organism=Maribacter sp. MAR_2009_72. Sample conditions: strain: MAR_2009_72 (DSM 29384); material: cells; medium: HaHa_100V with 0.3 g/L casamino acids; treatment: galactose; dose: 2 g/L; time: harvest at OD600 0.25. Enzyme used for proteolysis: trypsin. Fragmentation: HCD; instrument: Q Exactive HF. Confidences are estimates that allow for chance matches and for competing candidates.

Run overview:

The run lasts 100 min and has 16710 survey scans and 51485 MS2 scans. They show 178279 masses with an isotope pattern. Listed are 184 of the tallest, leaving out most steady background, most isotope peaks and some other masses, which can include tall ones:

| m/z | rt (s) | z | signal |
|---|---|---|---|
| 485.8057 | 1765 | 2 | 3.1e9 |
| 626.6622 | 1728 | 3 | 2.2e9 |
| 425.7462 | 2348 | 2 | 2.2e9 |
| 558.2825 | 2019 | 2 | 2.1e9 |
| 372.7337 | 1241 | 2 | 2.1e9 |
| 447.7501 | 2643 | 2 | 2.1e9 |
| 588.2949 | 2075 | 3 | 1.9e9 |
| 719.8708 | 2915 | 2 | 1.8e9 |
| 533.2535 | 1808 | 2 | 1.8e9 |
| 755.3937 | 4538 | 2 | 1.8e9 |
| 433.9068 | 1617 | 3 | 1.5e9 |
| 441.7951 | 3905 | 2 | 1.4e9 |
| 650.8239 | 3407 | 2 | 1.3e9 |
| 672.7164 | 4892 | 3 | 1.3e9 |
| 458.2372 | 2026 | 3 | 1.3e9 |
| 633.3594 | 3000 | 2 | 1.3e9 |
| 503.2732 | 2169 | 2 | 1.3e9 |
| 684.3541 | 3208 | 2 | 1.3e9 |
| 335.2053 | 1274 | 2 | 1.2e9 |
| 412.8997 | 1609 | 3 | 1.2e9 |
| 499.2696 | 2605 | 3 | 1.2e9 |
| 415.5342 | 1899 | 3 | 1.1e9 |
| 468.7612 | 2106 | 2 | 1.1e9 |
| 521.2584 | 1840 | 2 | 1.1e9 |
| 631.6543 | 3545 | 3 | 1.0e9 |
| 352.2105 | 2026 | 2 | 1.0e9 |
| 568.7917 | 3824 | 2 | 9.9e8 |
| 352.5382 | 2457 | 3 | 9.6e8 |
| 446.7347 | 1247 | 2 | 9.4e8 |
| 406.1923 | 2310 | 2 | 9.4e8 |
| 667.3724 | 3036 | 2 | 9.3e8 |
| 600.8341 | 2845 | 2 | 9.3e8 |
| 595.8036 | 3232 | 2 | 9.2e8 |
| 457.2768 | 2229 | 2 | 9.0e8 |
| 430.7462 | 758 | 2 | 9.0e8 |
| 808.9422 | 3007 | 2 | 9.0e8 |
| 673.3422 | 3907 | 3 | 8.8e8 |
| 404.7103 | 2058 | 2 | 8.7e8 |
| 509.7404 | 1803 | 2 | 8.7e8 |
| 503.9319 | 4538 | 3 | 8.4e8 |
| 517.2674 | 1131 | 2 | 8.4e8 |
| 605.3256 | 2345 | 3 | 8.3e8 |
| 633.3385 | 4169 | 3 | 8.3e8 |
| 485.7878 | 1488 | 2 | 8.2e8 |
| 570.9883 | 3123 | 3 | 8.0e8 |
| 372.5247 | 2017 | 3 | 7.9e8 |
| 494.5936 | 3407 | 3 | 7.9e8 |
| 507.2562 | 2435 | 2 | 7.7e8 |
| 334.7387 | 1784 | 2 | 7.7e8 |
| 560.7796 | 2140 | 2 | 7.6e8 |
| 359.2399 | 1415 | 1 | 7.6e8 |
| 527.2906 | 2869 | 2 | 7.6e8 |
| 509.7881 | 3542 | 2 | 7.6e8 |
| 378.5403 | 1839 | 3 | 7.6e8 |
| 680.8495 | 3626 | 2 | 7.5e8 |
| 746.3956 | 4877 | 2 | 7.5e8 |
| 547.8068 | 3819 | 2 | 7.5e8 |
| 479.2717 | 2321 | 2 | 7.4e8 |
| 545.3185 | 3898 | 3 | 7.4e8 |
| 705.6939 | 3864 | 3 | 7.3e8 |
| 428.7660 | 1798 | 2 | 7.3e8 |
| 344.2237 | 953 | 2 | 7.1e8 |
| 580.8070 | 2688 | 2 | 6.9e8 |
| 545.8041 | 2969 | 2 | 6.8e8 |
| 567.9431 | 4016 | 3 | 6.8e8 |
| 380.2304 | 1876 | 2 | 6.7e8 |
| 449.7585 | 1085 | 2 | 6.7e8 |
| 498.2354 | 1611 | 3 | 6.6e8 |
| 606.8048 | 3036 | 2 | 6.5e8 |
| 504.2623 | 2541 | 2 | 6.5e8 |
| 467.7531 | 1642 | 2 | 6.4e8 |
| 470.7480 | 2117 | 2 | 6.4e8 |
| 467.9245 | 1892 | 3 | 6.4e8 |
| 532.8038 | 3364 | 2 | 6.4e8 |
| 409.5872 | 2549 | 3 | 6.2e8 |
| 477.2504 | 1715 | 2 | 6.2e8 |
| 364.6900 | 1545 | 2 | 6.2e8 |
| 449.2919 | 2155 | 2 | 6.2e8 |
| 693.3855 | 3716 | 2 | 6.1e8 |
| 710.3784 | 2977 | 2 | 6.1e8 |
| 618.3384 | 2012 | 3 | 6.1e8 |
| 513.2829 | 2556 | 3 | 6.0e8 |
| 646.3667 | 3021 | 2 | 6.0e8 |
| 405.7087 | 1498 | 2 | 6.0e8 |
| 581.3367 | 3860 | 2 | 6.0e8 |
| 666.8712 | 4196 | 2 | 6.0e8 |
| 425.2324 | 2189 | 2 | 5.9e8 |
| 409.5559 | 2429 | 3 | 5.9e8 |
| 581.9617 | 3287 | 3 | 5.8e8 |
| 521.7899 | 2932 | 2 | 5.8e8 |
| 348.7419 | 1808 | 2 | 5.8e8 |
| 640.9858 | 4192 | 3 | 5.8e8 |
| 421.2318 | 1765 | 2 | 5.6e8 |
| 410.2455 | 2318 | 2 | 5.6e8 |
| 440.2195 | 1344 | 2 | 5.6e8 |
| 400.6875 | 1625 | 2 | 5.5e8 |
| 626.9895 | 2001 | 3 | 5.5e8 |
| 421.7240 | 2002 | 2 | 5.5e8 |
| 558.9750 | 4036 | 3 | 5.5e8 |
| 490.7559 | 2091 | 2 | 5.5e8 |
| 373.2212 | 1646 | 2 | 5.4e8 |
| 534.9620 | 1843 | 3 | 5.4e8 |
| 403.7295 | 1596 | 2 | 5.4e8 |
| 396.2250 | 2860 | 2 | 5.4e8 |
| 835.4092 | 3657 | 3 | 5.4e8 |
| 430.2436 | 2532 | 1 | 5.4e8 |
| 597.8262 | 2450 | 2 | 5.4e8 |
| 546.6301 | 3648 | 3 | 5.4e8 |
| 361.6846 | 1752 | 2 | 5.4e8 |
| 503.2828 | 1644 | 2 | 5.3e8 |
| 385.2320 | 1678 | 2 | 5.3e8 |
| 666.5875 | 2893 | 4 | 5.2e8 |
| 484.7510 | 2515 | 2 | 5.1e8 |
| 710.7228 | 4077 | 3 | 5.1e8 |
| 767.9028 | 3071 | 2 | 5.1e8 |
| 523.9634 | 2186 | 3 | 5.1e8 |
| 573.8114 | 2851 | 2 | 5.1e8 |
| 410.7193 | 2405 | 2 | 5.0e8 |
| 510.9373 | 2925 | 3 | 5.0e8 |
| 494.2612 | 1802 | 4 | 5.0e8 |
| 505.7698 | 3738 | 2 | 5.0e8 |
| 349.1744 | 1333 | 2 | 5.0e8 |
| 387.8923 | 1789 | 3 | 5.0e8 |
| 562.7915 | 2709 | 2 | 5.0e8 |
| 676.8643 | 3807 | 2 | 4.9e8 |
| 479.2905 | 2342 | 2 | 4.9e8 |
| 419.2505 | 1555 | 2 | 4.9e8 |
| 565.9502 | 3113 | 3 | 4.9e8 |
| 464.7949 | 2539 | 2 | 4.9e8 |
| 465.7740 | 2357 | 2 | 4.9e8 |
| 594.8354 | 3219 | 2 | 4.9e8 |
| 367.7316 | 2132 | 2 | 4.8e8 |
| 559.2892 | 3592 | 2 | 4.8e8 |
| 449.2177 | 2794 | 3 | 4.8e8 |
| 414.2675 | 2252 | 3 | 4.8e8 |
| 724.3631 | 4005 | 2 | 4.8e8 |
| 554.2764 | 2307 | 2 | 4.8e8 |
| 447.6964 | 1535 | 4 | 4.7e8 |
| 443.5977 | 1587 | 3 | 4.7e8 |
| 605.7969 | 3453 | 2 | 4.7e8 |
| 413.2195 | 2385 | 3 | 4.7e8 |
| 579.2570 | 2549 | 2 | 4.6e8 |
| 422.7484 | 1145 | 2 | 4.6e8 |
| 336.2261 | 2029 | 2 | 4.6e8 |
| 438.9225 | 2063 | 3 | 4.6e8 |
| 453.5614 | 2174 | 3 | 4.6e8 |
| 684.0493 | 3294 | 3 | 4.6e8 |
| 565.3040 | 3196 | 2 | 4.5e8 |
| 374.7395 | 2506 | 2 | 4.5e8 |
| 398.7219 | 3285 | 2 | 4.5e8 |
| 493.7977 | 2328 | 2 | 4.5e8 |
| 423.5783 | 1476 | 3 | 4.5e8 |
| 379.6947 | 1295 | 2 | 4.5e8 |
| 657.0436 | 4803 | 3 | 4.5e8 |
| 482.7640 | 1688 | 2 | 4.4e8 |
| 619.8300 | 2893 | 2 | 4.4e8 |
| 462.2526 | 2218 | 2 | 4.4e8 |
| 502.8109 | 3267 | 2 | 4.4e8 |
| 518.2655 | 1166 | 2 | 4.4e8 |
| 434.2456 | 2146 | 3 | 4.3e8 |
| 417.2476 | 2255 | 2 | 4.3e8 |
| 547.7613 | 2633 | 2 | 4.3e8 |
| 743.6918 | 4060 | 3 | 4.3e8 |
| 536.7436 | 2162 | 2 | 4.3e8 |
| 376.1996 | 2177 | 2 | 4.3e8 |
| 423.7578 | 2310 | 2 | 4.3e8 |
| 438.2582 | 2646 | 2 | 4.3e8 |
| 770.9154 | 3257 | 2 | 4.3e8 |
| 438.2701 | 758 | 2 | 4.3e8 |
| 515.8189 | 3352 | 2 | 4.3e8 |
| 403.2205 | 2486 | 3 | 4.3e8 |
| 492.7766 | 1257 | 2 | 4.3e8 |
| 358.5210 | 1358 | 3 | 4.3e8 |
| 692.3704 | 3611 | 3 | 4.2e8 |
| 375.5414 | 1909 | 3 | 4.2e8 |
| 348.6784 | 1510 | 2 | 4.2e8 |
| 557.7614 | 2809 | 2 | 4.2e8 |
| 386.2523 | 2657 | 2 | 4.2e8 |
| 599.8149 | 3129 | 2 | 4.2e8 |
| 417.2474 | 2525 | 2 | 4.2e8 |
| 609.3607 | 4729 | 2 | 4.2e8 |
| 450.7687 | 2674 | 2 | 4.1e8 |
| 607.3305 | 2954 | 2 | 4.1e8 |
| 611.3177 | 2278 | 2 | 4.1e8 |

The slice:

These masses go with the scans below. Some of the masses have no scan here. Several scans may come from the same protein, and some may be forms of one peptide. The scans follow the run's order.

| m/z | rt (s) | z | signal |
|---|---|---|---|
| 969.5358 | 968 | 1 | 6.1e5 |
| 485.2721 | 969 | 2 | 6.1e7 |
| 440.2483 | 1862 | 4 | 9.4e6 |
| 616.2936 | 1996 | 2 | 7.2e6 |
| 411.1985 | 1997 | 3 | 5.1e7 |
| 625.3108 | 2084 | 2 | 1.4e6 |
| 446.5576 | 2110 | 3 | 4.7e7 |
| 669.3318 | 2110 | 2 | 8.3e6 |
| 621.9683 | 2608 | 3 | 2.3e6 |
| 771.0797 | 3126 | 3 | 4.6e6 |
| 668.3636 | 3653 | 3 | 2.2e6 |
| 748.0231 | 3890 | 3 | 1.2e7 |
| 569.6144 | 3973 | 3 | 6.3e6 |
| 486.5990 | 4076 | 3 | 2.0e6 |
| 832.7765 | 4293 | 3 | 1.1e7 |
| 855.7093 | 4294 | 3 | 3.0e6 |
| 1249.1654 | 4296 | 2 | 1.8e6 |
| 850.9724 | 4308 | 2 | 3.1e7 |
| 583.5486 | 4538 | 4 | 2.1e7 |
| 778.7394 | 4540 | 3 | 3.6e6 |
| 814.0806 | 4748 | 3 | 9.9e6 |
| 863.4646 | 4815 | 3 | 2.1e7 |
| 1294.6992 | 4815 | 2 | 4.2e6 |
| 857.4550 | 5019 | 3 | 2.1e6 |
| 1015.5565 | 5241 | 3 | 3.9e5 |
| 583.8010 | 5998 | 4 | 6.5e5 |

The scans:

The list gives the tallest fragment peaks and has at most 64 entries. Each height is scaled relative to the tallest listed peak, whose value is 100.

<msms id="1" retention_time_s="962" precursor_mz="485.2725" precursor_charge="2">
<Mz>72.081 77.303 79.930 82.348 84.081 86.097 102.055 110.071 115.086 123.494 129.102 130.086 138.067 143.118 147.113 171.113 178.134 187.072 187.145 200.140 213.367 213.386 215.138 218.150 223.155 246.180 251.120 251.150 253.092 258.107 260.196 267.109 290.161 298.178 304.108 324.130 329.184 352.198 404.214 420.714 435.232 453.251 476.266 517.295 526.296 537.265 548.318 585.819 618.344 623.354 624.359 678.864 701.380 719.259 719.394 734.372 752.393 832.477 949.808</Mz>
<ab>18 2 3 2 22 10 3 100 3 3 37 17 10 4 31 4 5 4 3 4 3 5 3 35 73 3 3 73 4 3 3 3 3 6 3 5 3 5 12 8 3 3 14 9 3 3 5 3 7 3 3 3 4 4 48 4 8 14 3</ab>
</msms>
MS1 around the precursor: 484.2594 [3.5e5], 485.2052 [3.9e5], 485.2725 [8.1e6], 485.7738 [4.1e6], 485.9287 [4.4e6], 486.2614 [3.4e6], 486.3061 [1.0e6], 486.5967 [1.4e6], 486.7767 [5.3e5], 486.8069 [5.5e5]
Peptide call: HLTTIGEAK
Reliability: 99%
Competing matches: none found
Labelled peaks: 84.08 is immonium K-NH3, 86.10 is immonium L/I, 102.06 is immonium E, 110.07 is immonium H, 129.10 is y1-H2O, 130.09 is y1-NH3, 143.12 is internal IG-CO, 147.11 is y1, 171.11 is internal IG, 187.07 is internal GE, 187.15 is internal LT-CO, 200.14 is y2-H2O, 215.14 is internal LT, 218.15 is y2, 223.16 is a2, 251.15 is b2, 258.11 is internal GEA, 329.18 is y3-H2O, 352.20 is b3, 404.21 is y4, 435.23 is b4-H2O, 476.27 is precursor-H2O++, 517.30 is y5, 548.32 is b5-H2O, 618.34 is y6, 623.35 is b6, 701.38 is y7-H2O, 719.39 is y7, 752.39 is b7, 832.48 is y8

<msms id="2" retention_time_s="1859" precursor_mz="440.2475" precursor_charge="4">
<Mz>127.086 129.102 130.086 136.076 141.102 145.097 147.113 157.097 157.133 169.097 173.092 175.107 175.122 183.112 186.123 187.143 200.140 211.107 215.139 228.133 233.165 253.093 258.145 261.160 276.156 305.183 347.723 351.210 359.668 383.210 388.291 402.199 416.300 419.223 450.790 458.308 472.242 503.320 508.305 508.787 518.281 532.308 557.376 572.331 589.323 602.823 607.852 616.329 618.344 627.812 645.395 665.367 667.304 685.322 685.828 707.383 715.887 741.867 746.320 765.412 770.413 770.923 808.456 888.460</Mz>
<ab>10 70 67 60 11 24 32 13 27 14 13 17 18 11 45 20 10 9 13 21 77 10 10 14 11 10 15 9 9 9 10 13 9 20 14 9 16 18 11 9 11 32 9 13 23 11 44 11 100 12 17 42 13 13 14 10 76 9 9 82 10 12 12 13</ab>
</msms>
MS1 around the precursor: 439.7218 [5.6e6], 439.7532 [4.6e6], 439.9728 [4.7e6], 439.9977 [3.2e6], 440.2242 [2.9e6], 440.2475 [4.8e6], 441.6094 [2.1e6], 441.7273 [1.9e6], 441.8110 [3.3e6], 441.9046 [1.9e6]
Peptide call: INVTDAQDRNTLIKR at M+1
Reliability: 99%
Competing matches: none found
Labelled peaks: 175.12 is y1, 200.14 is a2, 211.11 is b2-NH3, 228.13 is b2, 416.30 is y3, 450.79 is y7++, 508.31 is y8++, 572.33 is y9++, 607.85 is y10++, 665.37 is y11++, 707.38 is y12-NH3++, 715.89 is y12++, 765.41 is y13++

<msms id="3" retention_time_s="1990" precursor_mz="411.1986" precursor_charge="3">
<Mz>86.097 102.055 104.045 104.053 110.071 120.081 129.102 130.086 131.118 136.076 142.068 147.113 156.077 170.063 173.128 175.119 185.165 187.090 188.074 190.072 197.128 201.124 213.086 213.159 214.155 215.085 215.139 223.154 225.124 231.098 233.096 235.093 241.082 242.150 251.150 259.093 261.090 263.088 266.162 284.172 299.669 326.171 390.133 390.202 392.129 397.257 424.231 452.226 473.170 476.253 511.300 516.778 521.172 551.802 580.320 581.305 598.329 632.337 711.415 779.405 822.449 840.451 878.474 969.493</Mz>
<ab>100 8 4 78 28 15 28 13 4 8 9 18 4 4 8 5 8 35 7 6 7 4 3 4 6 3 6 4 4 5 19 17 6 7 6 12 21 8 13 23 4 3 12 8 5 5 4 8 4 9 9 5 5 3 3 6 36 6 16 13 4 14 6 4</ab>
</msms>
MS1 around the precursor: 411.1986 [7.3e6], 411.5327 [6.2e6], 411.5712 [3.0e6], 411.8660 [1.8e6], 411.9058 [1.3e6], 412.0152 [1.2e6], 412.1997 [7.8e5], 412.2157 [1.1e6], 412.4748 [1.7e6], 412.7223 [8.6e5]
Peptide call: MMEEISNIHK
Reliability: 99%
Competing matches: none found
Labelled peaks: 86.10 is immonium L/I, 102.06 is immonium E, 104.05 is immonium M, 110.07 is immonium H, 129.10 is y1-H2O, 130.09 is y1-NH3, 147.11 is y1, 173.13 is internal IS-CO, 201.12 is internal IS, 223.15 is internal IH-CO, 231.10 is internal EE-CO, 233.10 is internal ME-CO, 235.09 is a2, 241.08 is internal EE-H2O, 251.15 is internal IH, 259.09 is internal EE, 261.09 is internal ME, 263.09 is b2, 266.16 is y2-H2O, 284.17 is y2, 299.67 is y5++, 390.13 is internal MEE, 392.13 is b3, 397.26 is y3, 452.23 is internal SNIH, 476.25 is y8-H2O++, 511.30 is y4, 521.17 is b4, 580.32 is y5-H2O, 581.31 is y5-NH3, 598.33 is y5, 711.42 is y6, 822.45 is y7-H2O, 840.45 is y7, 969.49 is y8

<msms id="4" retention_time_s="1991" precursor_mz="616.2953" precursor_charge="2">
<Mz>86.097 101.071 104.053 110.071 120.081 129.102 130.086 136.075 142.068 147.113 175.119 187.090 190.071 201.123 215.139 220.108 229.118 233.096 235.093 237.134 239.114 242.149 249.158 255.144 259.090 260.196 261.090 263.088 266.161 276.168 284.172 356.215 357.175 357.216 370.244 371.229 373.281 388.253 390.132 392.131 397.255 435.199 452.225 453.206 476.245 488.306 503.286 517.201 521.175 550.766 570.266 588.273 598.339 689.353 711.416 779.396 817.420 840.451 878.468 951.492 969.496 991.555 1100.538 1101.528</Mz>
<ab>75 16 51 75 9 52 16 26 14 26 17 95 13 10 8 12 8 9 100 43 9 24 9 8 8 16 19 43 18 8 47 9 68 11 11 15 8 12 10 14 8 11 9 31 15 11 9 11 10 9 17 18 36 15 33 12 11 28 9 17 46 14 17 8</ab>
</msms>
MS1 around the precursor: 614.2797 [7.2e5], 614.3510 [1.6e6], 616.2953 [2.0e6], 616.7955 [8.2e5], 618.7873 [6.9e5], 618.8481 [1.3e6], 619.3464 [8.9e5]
Same neutral mass as scan 3, at another charge and at about the same time. The peaks in common include scan 3's b4, y1, y2, y3, y5, y6, y7 and y8.
Peptide call: MMEEISNIHK
Reliability: 99%
Competing matches: none found
Labelled peaks: 86.10 is immonium L/I, 104.05 is immonium M, 110.07 is immonium H, 129.10 is y1-H2O, 130.09 is y1-NH3, 147.11 is y1, 201.12 is internal IS, 233.10 is internal ME-CO, 235.09 is a2, 259.09 is internal EE, 261.09 is internal ME, 263.09 is b2, 266.16 is y2-H2O, 284.17 is y2, 356.22 is y6++, 390.13 is internal MEE, 392.13 is b3, 397.26 is y3, 452.23 is internal SNIH, 476.25 is y8-H2O++, 521.18 is b4, 550.77 is y9++, 598.34 is y5, 711.42 is y6, 840.45 is y7, 951.49 is y8-H2O, 969.50 is y8, 1100.54 is y9

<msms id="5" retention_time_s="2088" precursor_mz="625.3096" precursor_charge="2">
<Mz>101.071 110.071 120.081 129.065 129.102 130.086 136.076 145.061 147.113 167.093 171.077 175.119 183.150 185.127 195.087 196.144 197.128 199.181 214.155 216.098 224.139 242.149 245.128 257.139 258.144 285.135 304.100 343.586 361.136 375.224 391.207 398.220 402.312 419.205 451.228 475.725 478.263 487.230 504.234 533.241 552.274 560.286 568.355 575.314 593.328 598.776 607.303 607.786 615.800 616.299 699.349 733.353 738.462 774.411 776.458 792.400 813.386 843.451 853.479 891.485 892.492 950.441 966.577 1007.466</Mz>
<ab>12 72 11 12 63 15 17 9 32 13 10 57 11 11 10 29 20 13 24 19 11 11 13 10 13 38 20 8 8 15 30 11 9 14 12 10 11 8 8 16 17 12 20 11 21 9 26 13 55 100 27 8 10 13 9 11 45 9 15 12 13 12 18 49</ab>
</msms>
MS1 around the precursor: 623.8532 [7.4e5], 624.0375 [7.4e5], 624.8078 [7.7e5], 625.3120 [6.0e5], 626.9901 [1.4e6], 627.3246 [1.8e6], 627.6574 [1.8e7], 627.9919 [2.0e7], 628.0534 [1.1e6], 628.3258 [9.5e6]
Peptide call: QLGHNFTFER at M+1
Reliability: 99%
Competing matches: none found
Protein: Lipopolysaccharide export system permease protein (SAMN05192545_2107, A0ABY0UK34, Maribacter dokdonensis)
Labelled peaks: 101.07 is a1, 110.07 is immonium H, 120.08 is immonium F, 167.09 is internal GH-CO, 175.12 is y1, 195.09 is internal GH, 214.16 is a2, 224.14 is b2-H2O, 242.15 is b2, 419.21 is b4-NH3, 451.23 is y3, 475.73 is y7++, 504.23 is y8++, 533.24 is b5-NH3, 552.27 is y4, 615.80 is precursor-H2O++, 616.30 is precursor-NH3++, 699.35 is y5, 813.39 is y6, 950.44 is y7, 1007.47 is y8

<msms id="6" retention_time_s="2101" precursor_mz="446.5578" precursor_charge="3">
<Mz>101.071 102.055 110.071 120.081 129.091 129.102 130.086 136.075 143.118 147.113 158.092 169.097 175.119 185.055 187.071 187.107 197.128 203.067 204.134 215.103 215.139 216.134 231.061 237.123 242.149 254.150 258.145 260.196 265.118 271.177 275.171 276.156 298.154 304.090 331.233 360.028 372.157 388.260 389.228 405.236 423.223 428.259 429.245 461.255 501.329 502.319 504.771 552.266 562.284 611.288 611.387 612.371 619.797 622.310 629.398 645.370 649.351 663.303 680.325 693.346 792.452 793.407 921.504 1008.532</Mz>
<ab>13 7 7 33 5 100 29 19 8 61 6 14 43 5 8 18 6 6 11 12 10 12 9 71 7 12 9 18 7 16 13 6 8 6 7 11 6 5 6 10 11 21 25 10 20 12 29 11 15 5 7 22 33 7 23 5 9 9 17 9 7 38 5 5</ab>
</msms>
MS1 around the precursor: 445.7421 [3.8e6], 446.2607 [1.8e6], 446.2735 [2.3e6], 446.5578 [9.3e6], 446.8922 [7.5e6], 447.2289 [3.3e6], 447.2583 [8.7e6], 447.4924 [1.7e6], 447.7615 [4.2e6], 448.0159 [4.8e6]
Peptide call: VDDSKLQEFEK
Reliability: 99%
Competing matches: none found
Labelled peaks: 101.07 is immonium Q, 102.06 is immonium E, 120.08 is immonium F, 129.10 is y1-H2O, 130.09 is y1-NH3, 147.11 is y1, 187.11 is a2, 215.10 is b2, 258.15 is y2-H2O, 276.16 is y2, 423.22 is y3, 461.26 is y7++, 504.77 is y8++, 552.27 is y4, 562.28 is y9++, 611.29 is y10-NH3++, 619.80 is y10++, 663.30 is y5-NH3, 680.33 is y5, 793.41 is y6, 921.50 is y7, 1008.53 is y8

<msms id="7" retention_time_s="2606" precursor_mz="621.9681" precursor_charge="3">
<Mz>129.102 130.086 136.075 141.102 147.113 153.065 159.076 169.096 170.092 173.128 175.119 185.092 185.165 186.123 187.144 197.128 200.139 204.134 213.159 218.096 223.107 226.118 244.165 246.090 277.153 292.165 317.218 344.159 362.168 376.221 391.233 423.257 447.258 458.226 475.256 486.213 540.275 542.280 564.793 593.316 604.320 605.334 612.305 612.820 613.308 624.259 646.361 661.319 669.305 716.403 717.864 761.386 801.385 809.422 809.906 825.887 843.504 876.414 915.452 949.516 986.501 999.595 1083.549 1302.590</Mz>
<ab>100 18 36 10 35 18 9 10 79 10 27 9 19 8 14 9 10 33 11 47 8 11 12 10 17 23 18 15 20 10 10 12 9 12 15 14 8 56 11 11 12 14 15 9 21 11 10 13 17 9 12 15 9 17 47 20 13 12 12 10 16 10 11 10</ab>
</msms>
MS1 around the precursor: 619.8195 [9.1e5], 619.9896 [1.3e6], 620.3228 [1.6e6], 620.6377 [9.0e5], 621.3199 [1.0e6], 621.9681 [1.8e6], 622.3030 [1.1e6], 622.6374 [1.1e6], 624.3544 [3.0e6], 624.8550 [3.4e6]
Peptide call: NMPSLNEENKNFEIGK
Reliability: 99%
Competing matches: none found
Labelled peaks: 129.10 is y1-H2O, 130.09 is y1-NH3, 147.11 is y1, 186.12 is y2-H2O, 204.13 is y2, 218.10 is a2, 246.09 is b2, 317.22 is y3, 475.26 is y8++, 540.28 is y14+++, 661.32 is y11++, 717.86 is y12++, 761.39 is y13++, 801.39 is y14-NH3++, 809.91 is y14++, 949.52 is y8

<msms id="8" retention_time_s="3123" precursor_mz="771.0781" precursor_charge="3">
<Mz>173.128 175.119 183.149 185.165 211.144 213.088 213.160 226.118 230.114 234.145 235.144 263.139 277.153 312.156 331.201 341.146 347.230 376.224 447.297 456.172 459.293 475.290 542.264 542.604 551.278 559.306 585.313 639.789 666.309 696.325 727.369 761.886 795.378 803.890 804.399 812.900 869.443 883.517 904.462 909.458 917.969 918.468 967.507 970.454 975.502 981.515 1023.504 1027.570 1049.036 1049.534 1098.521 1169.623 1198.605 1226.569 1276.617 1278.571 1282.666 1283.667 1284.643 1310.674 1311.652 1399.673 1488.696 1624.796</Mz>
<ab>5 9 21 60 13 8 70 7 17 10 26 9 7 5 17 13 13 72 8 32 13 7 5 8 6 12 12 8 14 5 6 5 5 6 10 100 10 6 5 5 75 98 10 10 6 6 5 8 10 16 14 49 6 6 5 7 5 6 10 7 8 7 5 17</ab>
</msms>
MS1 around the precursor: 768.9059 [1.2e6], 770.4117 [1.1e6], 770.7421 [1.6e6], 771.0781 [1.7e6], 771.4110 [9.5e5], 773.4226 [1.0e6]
Peptide call: VIYVPLPQDDPTQRQPDISK at M+2
Reliability: 99%
Competing matches: none found
Labelled peaks: 183.15 is internal PL-CO, 185.17 is a2, 211.14 is internal PL, 213.09 is internal DP, 213.16 is b2, 226.12 is internal PQ, 230.11 is internal TQ, 234.15 is y2, 235.14 is internal YV-CO, 263.14 is internal YV, 277.15 is internal IY, 341.15 is internal PQD, 347.23 is y3, 376.22 is b3, 447.30 is a4, 456.17 is internal PQDD, 475.29 is b4, 551.28 is internal PLPQD, 559.31 is y5, 585.31 is y10++, 666.31 is internal PLPQDD, 803.89 is y14-H2O++, 804.40 is y14-NH3++, 812.90 is y14++, 869.44 is y15++, 909.46 is y16-NH3++, 917.97 is y16++, 918.47 is y16++ isotope, 967.51 is y17++, 1049.04 is y18++, 1049.53 is y18++ isotope, 1169.62 is y10, 1284.64 is y11, 1399.67 is y12, 1624.80 is y14

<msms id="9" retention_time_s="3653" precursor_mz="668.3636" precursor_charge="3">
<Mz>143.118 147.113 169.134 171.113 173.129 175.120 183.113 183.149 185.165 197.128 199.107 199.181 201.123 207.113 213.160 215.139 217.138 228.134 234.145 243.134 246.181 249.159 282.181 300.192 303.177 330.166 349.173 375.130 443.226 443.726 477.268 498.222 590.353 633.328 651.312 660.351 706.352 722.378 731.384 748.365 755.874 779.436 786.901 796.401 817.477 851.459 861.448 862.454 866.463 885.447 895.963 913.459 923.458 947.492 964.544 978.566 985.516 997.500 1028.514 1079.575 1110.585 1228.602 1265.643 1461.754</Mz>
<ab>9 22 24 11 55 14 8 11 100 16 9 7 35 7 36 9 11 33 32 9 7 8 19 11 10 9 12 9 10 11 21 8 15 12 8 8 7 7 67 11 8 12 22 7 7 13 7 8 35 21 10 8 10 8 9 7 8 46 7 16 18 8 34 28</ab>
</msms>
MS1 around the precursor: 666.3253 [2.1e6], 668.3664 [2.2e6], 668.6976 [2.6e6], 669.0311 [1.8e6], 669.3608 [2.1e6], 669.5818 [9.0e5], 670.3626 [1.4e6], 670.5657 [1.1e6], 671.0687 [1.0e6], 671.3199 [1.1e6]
Peptide call: LVSIEPVGEDFNIIKDSK
Reliability: 99%
Competing matches: none found
Labelled peaks: 147.11 is y1, 169.13 is internal PV-CO, 173.13 is internal SI-CO, 183.11 is internal SI-H2O, 185.17 is a2, 197.13 is internal PV, 201.12 is internal SI, 213.16 is b2, 215.14 is internal IE-CO, 234.15 is y2, 243.13 is internal IE, 282.18 is b3-H2O, 300.19 is b3, 330.17 is internal SIE, 349.17 is y3, 477.27 is y4, 498.22 is internal PVGED, 590.35 is y5, 633.33 is y11++, 722.38 is y13-H2O++, 731.38 is y13++, 786.90 is y14-H2O++, 817.48 is y7, 895.96 is y16++, 964.54 is y8, 1079.58 is y9, 1265.64 is y11, 1461.75 is y13
Probable second peptide in the scan: AGVLMSSFVAEVK (2+, m/z 669.36): 228.13 is b3, 246.18 is y2, 779.44 is y7, 866.46 is y8, 997.50 is y9, 1110.59 is y10

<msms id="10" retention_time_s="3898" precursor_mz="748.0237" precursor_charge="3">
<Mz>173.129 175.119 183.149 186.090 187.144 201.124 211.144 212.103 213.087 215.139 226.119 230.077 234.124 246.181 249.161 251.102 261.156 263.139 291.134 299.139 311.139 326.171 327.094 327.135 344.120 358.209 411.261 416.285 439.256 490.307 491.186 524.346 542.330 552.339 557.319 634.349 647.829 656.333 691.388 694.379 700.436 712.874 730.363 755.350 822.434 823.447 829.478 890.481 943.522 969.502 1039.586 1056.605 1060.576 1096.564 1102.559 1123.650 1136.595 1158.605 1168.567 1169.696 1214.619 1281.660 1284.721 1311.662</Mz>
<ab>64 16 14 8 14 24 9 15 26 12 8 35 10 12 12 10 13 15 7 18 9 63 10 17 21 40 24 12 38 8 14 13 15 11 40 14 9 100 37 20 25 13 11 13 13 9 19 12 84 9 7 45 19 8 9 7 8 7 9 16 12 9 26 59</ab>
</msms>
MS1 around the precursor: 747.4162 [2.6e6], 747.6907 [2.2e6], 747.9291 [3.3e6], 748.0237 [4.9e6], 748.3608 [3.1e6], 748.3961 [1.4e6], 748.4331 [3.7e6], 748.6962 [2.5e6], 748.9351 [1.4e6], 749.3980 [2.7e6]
Peptide call: DNNFYYIPGSTFQHPVWR at M+1
Reliability: 99%
Competing matches: none found
Labelled peaks: 175.12 is y1, 230.08 is b2, 327.09 is b3-NH3, 344.12 is b3, 491.19 is b4, 557.32 is y4, 656.33 is y11++, 694.38 is y5, 712.87 is y12++, 822.43 is y6, 969.50 is y7, 1214.62 is y10, 1311.66 is y11

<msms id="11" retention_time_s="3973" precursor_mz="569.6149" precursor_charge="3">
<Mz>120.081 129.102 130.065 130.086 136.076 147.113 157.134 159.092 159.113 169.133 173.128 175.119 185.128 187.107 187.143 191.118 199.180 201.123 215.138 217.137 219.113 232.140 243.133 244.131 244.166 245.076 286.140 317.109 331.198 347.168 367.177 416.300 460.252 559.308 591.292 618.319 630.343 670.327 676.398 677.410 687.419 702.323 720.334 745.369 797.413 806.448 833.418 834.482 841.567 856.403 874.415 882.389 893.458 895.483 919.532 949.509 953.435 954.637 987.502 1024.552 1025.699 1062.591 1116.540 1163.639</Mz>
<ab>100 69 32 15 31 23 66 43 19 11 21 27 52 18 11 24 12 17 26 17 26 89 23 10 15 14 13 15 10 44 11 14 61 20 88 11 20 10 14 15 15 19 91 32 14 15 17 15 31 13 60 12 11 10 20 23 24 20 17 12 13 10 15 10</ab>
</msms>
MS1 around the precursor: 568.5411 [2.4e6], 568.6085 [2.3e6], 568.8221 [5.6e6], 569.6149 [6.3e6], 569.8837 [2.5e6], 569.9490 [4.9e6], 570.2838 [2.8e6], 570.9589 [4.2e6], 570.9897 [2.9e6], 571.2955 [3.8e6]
Peptide call: KDTTLADELEMLDGR
Reliability: 99%
Competing matches: none found
Labelled peaks: 175.12 is y1, 232.14 is y2, 244.13 is b2, 286.14 is internal LDG, 347.17 is y3, 460.25 is y4, 559.31 is b5, 591.29 is y5, 630.34 is b6, 702.32 is y6-H2O, 720.33 is y6, 745.37 is b7, 833.42 is y7, 856.40 is b8-H2O, 874.42 is b8, 987.50 is b9, 1116.54 is b10

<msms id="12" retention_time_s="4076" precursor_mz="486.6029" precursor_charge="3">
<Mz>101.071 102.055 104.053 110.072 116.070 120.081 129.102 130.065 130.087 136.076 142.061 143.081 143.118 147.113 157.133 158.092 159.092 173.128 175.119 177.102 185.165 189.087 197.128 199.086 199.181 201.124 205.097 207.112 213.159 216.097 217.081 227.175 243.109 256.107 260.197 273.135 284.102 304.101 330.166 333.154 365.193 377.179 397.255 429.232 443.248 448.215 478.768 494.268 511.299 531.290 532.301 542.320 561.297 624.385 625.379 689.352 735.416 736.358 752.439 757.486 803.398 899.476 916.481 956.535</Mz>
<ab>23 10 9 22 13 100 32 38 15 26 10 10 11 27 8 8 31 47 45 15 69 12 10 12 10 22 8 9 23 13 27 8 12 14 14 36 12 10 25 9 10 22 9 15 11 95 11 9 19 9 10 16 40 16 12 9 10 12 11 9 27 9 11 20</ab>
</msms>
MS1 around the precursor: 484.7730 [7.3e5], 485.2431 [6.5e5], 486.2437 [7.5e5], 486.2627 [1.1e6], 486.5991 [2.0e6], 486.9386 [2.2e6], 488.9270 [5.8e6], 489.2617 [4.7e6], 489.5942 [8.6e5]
Peptide call: LVSEIINQLASDR
Reliability: 99%
Competing matches: none found
Protein: Ca-activated chloride channel family protein (SAMN05192540_0958, A0A1H4KIZ2, Maribacter dokdonensis)
Labelled peaks: 101.07 is immonium Q, 102.06 is immonium E, 158.09 is y1-NH3, 175.12 is y1, 185.17 is a2, 213.16 is b2, 216.10 is y4-NH3++, 330.17 is internal SEI, 377.18 is y3, 429.23 is b4, 443.25 is internal SEII, 448.22 is y4, 542.32 is b5, 561.30 is y5, 689.35 is y6, 803.40 is y7, 916.48 is y8

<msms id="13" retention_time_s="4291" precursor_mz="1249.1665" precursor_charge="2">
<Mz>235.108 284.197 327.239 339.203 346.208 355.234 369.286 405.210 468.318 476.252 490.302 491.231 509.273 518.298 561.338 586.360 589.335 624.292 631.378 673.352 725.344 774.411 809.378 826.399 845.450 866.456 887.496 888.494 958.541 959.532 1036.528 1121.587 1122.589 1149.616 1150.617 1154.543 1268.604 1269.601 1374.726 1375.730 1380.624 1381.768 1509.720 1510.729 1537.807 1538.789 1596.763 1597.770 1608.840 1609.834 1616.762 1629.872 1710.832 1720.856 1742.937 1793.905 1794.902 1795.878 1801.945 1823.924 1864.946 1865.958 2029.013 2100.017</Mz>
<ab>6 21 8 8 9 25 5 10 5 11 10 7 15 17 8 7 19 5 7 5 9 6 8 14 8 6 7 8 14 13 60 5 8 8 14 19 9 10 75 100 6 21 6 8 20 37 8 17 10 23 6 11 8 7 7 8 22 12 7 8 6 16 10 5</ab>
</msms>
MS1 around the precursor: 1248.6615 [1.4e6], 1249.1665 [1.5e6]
Peptide call: IGIIAYAGQAYPQLPITTDYGAAK at M+2
Reliability: 98%
Competing matches: none found
Protein: Ca-activated chloride channel family protein (SAMN05192540_0958, A0A1H4KIZ2, Maribacter dokdonensis)
Labelled peaks: 284.20 is b3, 339.20 is internal PQL, 346.21 is y4, 355.23 is internal GIIA, 468.32 is b5, 509.27 is y5, 624.29 is y6, 631.38 is b6, 725.34 is y7, 809.38 is y8-NH3, 826.40 is y8, 887.50 is b9, 888.49 is b9 isotope, 958.54 is b10, 1036.53 is y10, 1121.59 is b11, 1122.59 is b11 isotope, 1149.62 is y11, 1150.62 is y11 isotope, 1374.73 is y13, 1375.73 is y13 isotope, 1537.81 is y14, 1608.84 is y15, 1609.83 is y15 isotope, 1793.91 is y17, 1794.90 is y17 isotope, 1864.95 is y18, 1865.96 is y18 isotope

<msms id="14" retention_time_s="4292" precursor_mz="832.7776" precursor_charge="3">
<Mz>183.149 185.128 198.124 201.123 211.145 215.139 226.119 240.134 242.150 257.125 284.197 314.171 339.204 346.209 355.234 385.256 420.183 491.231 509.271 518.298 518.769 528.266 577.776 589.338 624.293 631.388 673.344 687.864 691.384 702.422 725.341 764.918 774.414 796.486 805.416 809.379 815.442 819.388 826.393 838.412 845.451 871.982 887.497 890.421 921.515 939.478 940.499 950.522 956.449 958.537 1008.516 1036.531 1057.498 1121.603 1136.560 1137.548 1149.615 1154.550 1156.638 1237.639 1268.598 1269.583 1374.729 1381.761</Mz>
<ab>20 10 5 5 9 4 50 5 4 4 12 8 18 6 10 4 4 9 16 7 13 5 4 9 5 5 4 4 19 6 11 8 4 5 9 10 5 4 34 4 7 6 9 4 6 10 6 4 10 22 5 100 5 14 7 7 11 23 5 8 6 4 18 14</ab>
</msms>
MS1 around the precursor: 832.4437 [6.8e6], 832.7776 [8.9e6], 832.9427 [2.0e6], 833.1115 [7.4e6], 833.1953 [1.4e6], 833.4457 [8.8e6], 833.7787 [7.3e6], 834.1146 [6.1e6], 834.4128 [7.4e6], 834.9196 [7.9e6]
Peptide call: IGIIAYAGQAYPQLPITTDYGAAK at M+1
Reliability: 99%
Competing matches: none found
Protein: Ca-activated chloride channel family protein (SAMN05192540_0958, A0A1H4KIZ2, Maribacter dokdonensis)
Labelled peaks: 183.15 is internal LP-CO, 185.13 is internal IA, 198.12 is internal PQ-CO, 201.12 is y2-NH3, 211.15 is internal LP, 215.14 is internal IT, 226.12 is internal PQ, 242.15 is internal QL, 257.13 is internal AGQ, 284.20 is b3, 339.20 is internal PQL, 346.21 is y4, 355.23 is internal GIIA, 509.27 is y5, 518.77 is y10++, 528.27 is internal PITTD, 624.29 is y6, 631.39 is b6, 687.86 is y13++, 702.42 is b7, 725.34 is y7, 826.39 is y8, 887.50 is b9, 939.48 is y9, 958.54 is b10, 1036.53 is y10, 1121.60 is b11, 1149.62 is y11, 1374.73 is y13

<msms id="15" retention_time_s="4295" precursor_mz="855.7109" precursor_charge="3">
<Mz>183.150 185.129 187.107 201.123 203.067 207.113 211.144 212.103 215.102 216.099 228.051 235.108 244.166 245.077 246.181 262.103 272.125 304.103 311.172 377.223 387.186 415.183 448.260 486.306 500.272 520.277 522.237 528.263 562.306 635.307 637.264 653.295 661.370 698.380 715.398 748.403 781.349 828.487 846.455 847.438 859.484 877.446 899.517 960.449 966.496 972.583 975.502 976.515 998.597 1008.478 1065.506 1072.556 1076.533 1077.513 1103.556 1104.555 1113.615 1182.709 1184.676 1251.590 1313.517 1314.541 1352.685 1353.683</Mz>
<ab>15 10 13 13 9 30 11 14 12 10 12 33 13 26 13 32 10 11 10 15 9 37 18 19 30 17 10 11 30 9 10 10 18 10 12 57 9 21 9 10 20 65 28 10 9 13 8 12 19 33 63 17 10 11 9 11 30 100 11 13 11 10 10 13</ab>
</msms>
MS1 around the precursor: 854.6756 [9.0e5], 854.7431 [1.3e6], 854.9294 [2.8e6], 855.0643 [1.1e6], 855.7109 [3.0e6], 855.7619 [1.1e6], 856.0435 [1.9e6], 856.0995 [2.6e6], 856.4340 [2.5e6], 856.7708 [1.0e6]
Peptide call: AYVDGFQSTDGGDWGMESVNAMVK at M+1
Reliability: 99%
Competing matches: none found
Labelled peaks: 207.11 is a2, 235.11 is b2, 246.18 is y2, 272.13 is internal VDG, 377.22 is y3, 448.26 is y4, 562.31 is y5, 653.30 is b6, 661.37 is y6, 748.40 is y7, 781.35 is b7, 877.45 is y8, 1008.48 is y9, 1065.51 is y10, 1251.59 is y11, 1313.52 is b13

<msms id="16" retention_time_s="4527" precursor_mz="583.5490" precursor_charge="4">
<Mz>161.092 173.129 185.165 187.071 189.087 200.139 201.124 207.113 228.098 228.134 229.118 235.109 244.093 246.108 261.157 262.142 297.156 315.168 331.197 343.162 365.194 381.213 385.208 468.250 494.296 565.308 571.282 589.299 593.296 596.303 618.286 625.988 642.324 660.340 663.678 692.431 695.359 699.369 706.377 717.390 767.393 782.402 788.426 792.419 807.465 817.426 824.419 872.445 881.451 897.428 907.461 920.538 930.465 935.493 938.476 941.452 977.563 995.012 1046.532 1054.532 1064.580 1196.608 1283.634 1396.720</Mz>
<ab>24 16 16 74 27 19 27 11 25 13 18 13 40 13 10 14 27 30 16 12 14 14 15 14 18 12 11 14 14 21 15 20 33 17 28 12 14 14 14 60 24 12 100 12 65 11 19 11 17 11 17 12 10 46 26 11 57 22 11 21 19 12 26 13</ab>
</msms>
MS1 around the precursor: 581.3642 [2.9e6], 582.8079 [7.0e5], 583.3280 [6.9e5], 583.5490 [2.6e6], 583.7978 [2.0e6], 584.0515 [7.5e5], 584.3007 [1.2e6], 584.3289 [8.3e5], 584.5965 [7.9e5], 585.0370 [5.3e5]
Peptide call: GEGVLDINHISNFFAGIREDK
Reliability: 99%
Competing matches: none found
Labelled peaks: 173.13 is internal IS-CO, 187.07 is b2, 200.14 is internal IN-CO, 201.12 is internal IS, 228.13 is internal IN, 229.12 is internal LD, 244.09 is b3, 262.14 is y2, 315.17 is a4, 343.16 is b4, 365.19 is internal INH, 385.21 is internal GVLD, 468.25 is y8++, 571.28 is b6, 625.99 is y16+++, 642.32 is y11++, 663.68 is y17+++, 699.37 is y6-H2O, 717.39 is y6, 767.39 is y13++, 788.43 is y7, 824.42 is y14++, 872.45 is y15-NH3++, 935.49 is y8, 938.48 is y16++, 995.01 is y17++, 1196.61 is y10, 1283.63 is y11, 1396.72 is y12
Probable second peptide in the scan: TSGIDVVLAYK (2+, m/z 583.32): 189.09 is b2, 246.11 is b3, 381.21 is y3, 494.30 is y4, 692.43 is y6, 807.47 is y7, 977.56 is y9

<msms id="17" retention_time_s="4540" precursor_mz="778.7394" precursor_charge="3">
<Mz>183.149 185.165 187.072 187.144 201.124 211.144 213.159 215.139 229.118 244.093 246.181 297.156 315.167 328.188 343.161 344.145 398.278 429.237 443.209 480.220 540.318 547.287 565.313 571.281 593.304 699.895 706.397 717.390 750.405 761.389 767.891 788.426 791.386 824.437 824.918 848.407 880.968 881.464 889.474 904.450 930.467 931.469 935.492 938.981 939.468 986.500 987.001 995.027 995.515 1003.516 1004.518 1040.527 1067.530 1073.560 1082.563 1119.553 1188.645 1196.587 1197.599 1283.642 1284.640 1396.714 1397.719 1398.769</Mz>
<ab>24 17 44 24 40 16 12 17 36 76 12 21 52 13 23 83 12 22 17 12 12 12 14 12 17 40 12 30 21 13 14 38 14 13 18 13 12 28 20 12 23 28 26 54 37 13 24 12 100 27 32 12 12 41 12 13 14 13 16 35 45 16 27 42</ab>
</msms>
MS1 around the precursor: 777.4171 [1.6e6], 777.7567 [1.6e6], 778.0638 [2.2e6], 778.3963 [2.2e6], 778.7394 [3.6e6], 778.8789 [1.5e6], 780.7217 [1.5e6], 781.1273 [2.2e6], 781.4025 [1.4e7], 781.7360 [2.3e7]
Peptide call: GEGVLDINHISN[Deamidated]FFAGIREDK at M+2
Reliability: 70%
Competing matches: GEGVLDIN[Deamidated]HISNFFAGIREDK at M+2, probability 15%
Labelled peaks (first sequence): 185.17 is internal VL-CO, 187.07 is b2, 201.12 is internal IS, 213.16 is internal VL, 229.12 is internal LD, 244.09 is b3, 315.17 is a4, 328.19 is internal VLD, 343.16 is b4, 480.22 is internal DINH, 547.29 is y4, 571.28 is b6, 717.39 is y6, 767.89 is y13++, 788.43 is y7, 824.92 is y14++, 881.46 is y15++, 930.47 is y16-NH3++, 935.49 is y8, 938.98 is y16++, 986.50 is y17-H2O++, 987.00 is y17-NH3++, 995.52 is y17++, 1073.56 is y19++, 1082.56 is y9, 1197.60 is y10, 1284.64 is y11, 1397.72 is y12

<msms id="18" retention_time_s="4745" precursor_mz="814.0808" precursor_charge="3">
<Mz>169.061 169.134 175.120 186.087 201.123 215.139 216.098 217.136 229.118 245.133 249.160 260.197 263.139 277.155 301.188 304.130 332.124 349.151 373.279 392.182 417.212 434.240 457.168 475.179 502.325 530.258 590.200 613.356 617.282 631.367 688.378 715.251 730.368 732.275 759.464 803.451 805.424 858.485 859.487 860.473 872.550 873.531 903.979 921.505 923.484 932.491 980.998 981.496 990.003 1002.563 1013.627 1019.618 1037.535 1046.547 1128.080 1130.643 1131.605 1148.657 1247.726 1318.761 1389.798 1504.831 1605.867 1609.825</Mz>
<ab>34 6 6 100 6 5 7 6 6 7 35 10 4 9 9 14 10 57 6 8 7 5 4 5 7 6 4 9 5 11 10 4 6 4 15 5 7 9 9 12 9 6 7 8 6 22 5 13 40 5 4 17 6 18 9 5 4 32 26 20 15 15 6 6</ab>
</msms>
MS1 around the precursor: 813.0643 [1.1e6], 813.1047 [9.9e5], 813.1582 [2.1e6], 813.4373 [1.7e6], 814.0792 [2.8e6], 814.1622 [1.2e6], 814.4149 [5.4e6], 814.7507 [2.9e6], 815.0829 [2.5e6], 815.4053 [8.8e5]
Peptide call: GQYIDGSNTDAAVEFIKEELLK
Reliability: 99%
Competing matches: none found
Protein: Ca-activated chloride channel family protein (SAMN05192540_0958, A0A1H4KIZ2, Maribacter dokdonensis)
Labelled peaks: 169.06 is b2-NH3, 186.09 is b2, 201.12 is internal ID-CO, 216.10 is internal NT, 229.12 is internal ID, 249.16 is internal YI-CO, 260.20 is y2, 277.16 is internal YI, 332.12 is b3-NH3, 349.15 is b3, 373.28 is y3, 392.18 is internal YID, 502.33 is y4, 613.36 is y5-H2O, 631.37 is y5, 759.46 is y6, 803.45 is y14++, 860.47 is y15++, 872.55 is y7, 903.98 is y16++, 923.48 is y17-H2O++, 932.49 is y17++, 981.00 is y18-H2O++, 981.50 is y18-NH3++, 990.00 is y18++, 1019.62 is y8, 1037.54 is y19-H2O++, 1046.55 is y19++, 1128.08 is y20++, 1130.64 is y9-H2O, 1148.66 is y9, 1247.73 is y10, 1318.76 is y11, 1389.80 is y12, 1504.83 is y13, 1605.87 is y14

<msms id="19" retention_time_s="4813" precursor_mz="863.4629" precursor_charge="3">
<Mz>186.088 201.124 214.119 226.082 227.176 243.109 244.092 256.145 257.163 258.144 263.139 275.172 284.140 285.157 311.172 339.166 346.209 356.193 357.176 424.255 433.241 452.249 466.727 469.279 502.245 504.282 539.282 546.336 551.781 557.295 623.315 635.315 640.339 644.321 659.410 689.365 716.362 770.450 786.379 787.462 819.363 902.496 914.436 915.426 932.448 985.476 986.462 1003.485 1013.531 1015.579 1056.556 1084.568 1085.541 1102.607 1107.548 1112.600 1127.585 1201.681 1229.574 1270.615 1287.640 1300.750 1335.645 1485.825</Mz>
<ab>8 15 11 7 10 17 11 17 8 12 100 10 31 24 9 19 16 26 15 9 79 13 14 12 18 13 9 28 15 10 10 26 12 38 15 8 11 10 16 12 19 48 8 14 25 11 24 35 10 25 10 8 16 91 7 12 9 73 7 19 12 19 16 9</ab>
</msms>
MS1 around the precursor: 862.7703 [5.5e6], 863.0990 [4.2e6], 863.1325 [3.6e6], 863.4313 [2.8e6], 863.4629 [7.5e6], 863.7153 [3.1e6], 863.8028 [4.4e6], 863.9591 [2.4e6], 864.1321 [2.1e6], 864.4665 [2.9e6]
Peptide call: QNLLGNYEAVNAVVSIDQILSAQK at M+1
Reliability: 99%
Competing matches: none found
Labelled peaks: 186.09 is internal NA, 201.12 is internal SI, 214.12 is internal VN, 226.08 is b2-NH3, 227.18 is internal LL, 243.11 is b2, 244.09 is internal DQ, 257.16 is y2-H2O, 258.14 is y2-NH3, 275.17 is y2, 285.16 is internal LGN, 339.17 is b3-NH3, 346.21 is y3, 356.19 is b3, 357.18 is internal IDQ, 433.24 is y4, 452.25 is b4-NH3, 469.28 is b4, 623.32 is b6-NH3, 640.34 is b6, 659.41 is y6, 786.38 is b7-NH3, 787.46 is y7, 902.50 is y8, 914.44 is b8-H2O, 915.43 is b8-NH3, 932.45 is b8, 985.48 is b9-H2O, 986.46 is b9-NH3, 1003.49 is b9, 1015.58 is y9, 1102.61 is y10, 1201.68 is y11, 1270.62 is b12-NH3, 1287.64 is b12, 1300.75 is y12, 1485.83 is y14

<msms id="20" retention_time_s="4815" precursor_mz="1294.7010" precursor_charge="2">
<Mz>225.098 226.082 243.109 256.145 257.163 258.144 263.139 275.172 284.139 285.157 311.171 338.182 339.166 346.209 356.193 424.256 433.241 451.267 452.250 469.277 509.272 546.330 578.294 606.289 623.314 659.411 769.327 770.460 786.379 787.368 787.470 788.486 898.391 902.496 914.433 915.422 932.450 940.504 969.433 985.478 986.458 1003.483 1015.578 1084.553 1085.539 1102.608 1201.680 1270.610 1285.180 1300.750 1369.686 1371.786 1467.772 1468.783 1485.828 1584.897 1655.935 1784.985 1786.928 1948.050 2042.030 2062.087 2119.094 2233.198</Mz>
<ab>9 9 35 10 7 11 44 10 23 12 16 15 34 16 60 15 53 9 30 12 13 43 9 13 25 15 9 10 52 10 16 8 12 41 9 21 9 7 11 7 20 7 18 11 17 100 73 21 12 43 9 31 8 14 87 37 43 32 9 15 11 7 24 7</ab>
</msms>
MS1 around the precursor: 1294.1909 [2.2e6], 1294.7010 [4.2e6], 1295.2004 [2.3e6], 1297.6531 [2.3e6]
Peptide call: QNLLGNYEAVNAVVSIDQILSAQK at M+1
Reliability: 99%
Competing matches: none found
Labelled peaks: 225.10 is b2-H2O, 226.08 is b2-NH3, 243.11 is b2, 257.16 is y2-H2O, 258.14 is y2-NH3, 275.17 is y2, 285.16 is internal LGN, 338.18 is b3-H2O, 339.17 is b3-NH3, 346.21 is y3, 356.19 is b3, 433.24 is y4, 451.27 is b4-H2O, 452.25 is b4-NH3, 469.28 is b4, 509.27 is b5-NH3, 546.33 is y5, 623.31 is b6-NH3, 659.41 is y6, 786.38 is b7-NH3, 787.47 is y7, 902.50 is y8, 914.43 is b8-H2O, 915.42 is b8-NH3, 932.45 is b8, 985.48 is b9-H2O, 986.46 is b9-NH3, 1003.48 is b9, 1015.58 is y9, 1084.55 is b10-H2O, 1102.61 is y10, 1201.68 is y11, 1270.61 is b12-NH3, 1285.18 is precursor-H2O++, 1300.75 is y12, 1369.69 is b13-NH3, 1371.79 is y13, 1467.77 is b14-H2O, 1468.78 is b14-H2O isotope, 1485.83 is y14, 1584.90 is y15, 1655.94 is y16, 1784.99 is y17, 1948.05 is y18, 2062.09 is y19, 2119.09 is y20

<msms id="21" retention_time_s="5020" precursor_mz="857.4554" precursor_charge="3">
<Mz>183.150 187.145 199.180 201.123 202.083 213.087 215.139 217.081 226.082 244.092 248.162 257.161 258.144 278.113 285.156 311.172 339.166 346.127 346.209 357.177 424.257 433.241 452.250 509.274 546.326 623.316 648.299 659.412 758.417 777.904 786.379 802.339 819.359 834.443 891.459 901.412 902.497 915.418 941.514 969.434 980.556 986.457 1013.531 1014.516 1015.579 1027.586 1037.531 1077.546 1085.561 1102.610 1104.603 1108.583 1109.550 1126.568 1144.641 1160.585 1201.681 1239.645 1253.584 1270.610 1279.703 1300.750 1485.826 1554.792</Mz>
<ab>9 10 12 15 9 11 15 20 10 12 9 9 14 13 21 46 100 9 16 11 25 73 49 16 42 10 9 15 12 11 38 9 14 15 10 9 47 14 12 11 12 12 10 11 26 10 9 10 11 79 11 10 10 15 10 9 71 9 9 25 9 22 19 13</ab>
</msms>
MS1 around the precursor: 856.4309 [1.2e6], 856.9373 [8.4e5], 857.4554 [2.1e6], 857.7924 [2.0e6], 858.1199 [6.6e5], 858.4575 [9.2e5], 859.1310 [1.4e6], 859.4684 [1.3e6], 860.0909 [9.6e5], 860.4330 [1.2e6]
Peptide call: [Gln->pyro-Glu]-QNLLGNYEAVNAVVSIDQILSAQK
Reliability: 99%
Competing matches: none found
Labelled peaks: 201.12 is internal SI, 226.08 is b2, 244.09 is internal DQ, 257.16 is y2-H2O, 258.14 is y2-NH3, 278.11 is internal NY, 285.16 is internal LGN, 311.17 is a3, 339.17 is b3, 346.21 is y3, 357.18 is internal IDQ, 424.26 is a4, 433.24 is y4, 452.25 is b4, 509.27 is b5, 546.33 is y5, 623.32 is b6, 659.41 is y6, 786.38 is b7, 902.50 is y8, 915.42 is b8, 969.43 is b9-NH3, 986.46 is b9, 1015.58 is y9, 1102.61 is y10, 1201.68 is y11, 1253.58 is b12-NH3, 1270.61 is b12, 1300.75 is y12, 1485.83 is y14

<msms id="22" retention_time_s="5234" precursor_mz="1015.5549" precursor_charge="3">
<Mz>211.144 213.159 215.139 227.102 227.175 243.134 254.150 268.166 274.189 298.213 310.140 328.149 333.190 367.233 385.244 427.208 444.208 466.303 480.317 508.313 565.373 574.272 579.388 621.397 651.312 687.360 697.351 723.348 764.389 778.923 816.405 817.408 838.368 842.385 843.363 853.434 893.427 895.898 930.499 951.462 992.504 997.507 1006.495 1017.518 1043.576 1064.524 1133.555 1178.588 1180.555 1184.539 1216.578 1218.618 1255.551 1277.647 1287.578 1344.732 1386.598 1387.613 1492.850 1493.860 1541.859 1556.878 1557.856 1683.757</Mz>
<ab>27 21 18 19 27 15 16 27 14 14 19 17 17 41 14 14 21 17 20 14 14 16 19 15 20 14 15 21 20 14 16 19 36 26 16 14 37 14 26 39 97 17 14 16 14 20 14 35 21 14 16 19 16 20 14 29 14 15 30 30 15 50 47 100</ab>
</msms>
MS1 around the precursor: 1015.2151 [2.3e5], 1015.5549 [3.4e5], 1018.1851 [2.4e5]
Peptide call: ILAPAVVIVSLLAVPTVMAVQNWDDHDR at M+2
Reliability: 90%
Competing matches: none found
Labelled peaks: 227.18 is b2, 298.21 is b3, 427.21 is y3, 466.30 is b5, 565.37 is b6, 842.39 is y14++, 1255.55 is y10, 1386.60 is y11, 1387.61 is y11 isotope, 1683.76 is y14

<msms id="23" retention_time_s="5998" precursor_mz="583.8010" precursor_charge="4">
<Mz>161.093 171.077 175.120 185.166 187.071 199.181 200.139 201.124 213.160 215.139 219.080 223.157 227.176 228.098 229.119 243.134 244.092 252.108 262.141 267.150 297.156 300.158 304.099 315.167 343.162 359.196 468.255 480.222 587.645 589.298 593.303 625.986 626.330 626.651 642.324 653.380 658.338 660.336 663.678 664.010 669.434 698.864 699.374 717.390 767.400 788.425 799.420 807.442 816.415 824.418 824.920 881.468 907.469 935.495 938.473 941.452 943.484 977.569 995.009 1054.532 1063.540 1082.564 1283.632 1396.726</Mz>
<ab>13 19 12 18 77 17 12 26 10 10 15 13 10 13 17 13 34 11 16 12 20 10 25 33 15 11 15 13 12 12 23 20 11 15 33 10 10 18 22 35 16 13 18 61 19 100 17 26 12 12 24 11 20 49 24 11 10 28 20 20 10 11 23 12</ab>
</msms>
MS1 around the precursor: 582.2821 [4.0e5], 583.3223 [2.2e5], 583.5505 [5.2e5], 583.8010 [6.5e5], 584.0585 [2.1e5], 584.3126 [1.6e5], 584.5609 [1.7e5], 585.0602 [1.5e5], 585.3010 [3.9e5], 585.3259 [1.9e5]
Peptide call: GEGVLDINHISNFFAGIREDK at M+1
Reliability: 99%
Competing matches: none found
Labelled peaks: 185.17 is internal VL-CO, 187.07 is b2, 201.12 is internal IS, 213.16 is internal VL, 229.12 is internal LD, 244.09 is b3, 252.11 is internal NH, 262.14 is y2, 315.17 is a4, 343.16 is b4, 359.20 is y6++, 468.26 is y8++, 480.22 is internal DINH, 587.65 is y15+++, 625.99 is y16+++, 642.32 is y11++, 663.68 is y17+++, 664.01 is y17+++ isotope, 698.86 is y12++, 699.37 is y6-H2O, 717.39 is y6, 767.40 is y13++, 788.43 is y7, 824.42 is y14++, 824.92 is y14++ isotope, 935.50 is y8, 938.47 is y16++, 995.01 is y17++, 1082.56 is y9, 1283.63 is y11, 1396.73 is y12

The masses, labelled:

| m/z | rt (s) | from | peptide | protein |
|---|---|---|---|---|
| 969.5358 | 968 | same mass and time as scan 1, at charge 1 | HLTTIGEAK | - |
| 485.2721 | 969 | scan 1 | HLTTIGEAK | - |
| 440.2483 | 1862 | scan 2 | INVTDAQDRNTLIKR at M+1 | - |
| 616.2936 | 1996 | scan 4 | MMEEISNIHK | - |
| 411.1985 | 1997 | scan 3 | MMEEISNIHK | - |
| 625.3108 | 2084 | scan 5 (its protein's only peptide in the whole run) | QLGHNFTFER at M+1 | Lipopolysaccharide export system permease protein (A0ABY0UK34) (rests on one peptide) |
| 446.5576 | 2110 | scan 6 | VDDSKLQEFEK | - |
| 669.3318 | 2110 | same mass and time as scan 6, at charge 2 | VDDSKLQEFEK | - |
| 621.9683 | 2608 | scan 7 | NMPSLNEENKNFEIGK | - |
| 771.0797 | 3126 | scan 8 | VIYVPLPQDDPTQRQPDISK at M+2 | - |
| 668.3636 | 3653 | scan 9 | LVSIEPVGEDFNIIKDSK | - |
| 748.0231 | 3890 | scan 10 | DNNFYYIPGSTFQHPVWR at M+1 | - |
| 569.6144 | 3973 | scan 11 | KDTTLADELEMLDGR | - |
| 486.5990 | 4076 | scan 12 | LVSEIINQLASDR | Ca-activated chloride channel family protein (A0A1H4KIZ2) |
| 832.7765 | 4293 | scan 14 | IGIIAYAGQAYPQLPITTDYGAAK at M+1 | Ca-activated chloride channel family protein (A0A1H4KIZ2) |
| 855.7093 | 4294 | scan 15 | AYVDGFQSTDGGDWGMESVNAMVK at M+1 | - |
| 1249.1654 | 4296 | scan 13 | IGIIAYAGQAYPQLPITTDYGAAK at M+2 | Ca-activated chloride channel family protein (A0A1H4KIZ2) |
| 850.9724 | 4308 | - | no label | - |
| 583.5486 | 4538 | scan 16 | GEGVLDINHISNFFAGIREDK | - |
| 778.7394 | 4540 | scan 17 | GEGVLDINHISN[Deamidated]FFAGIREDK at M+2 (uncertain) | - |
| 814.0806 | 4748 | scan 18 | GQYIDGSNTDAAVEFIKEELLK | Ca-activated chloride channel family protein (A0A1H4KIZ2) |
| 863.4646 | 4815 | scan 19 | QNLLGNYEAVNAVVSIDQILSAQK at M+1 | - |
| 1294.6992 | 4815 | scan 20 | QNLLGNYEAVNAVVSIDQILSAQK at M+1 | - |
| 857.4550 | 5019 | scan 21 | [Gln->pyro-Glu]-QNLLGNYEAVNAVVSIDQILSAQK | - |
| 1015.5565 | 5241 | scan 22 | ILAPAVVIVSLLAVPTVMAVQNWDDHDR at M+2 | - |
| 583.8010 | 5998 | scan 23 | GEGVLDINHISNFFAGIREDK at M+1 | - |

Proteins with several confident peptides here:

- Scans 12, 13, 14 and 18: 3 peptides of Ca-activated chloride channel family protein (SAMN05192540_0958, A0A1H4KIZ2, Maribacter dokdonensis). These scans cover residues 118-154 and 272-293 of its 348 residues.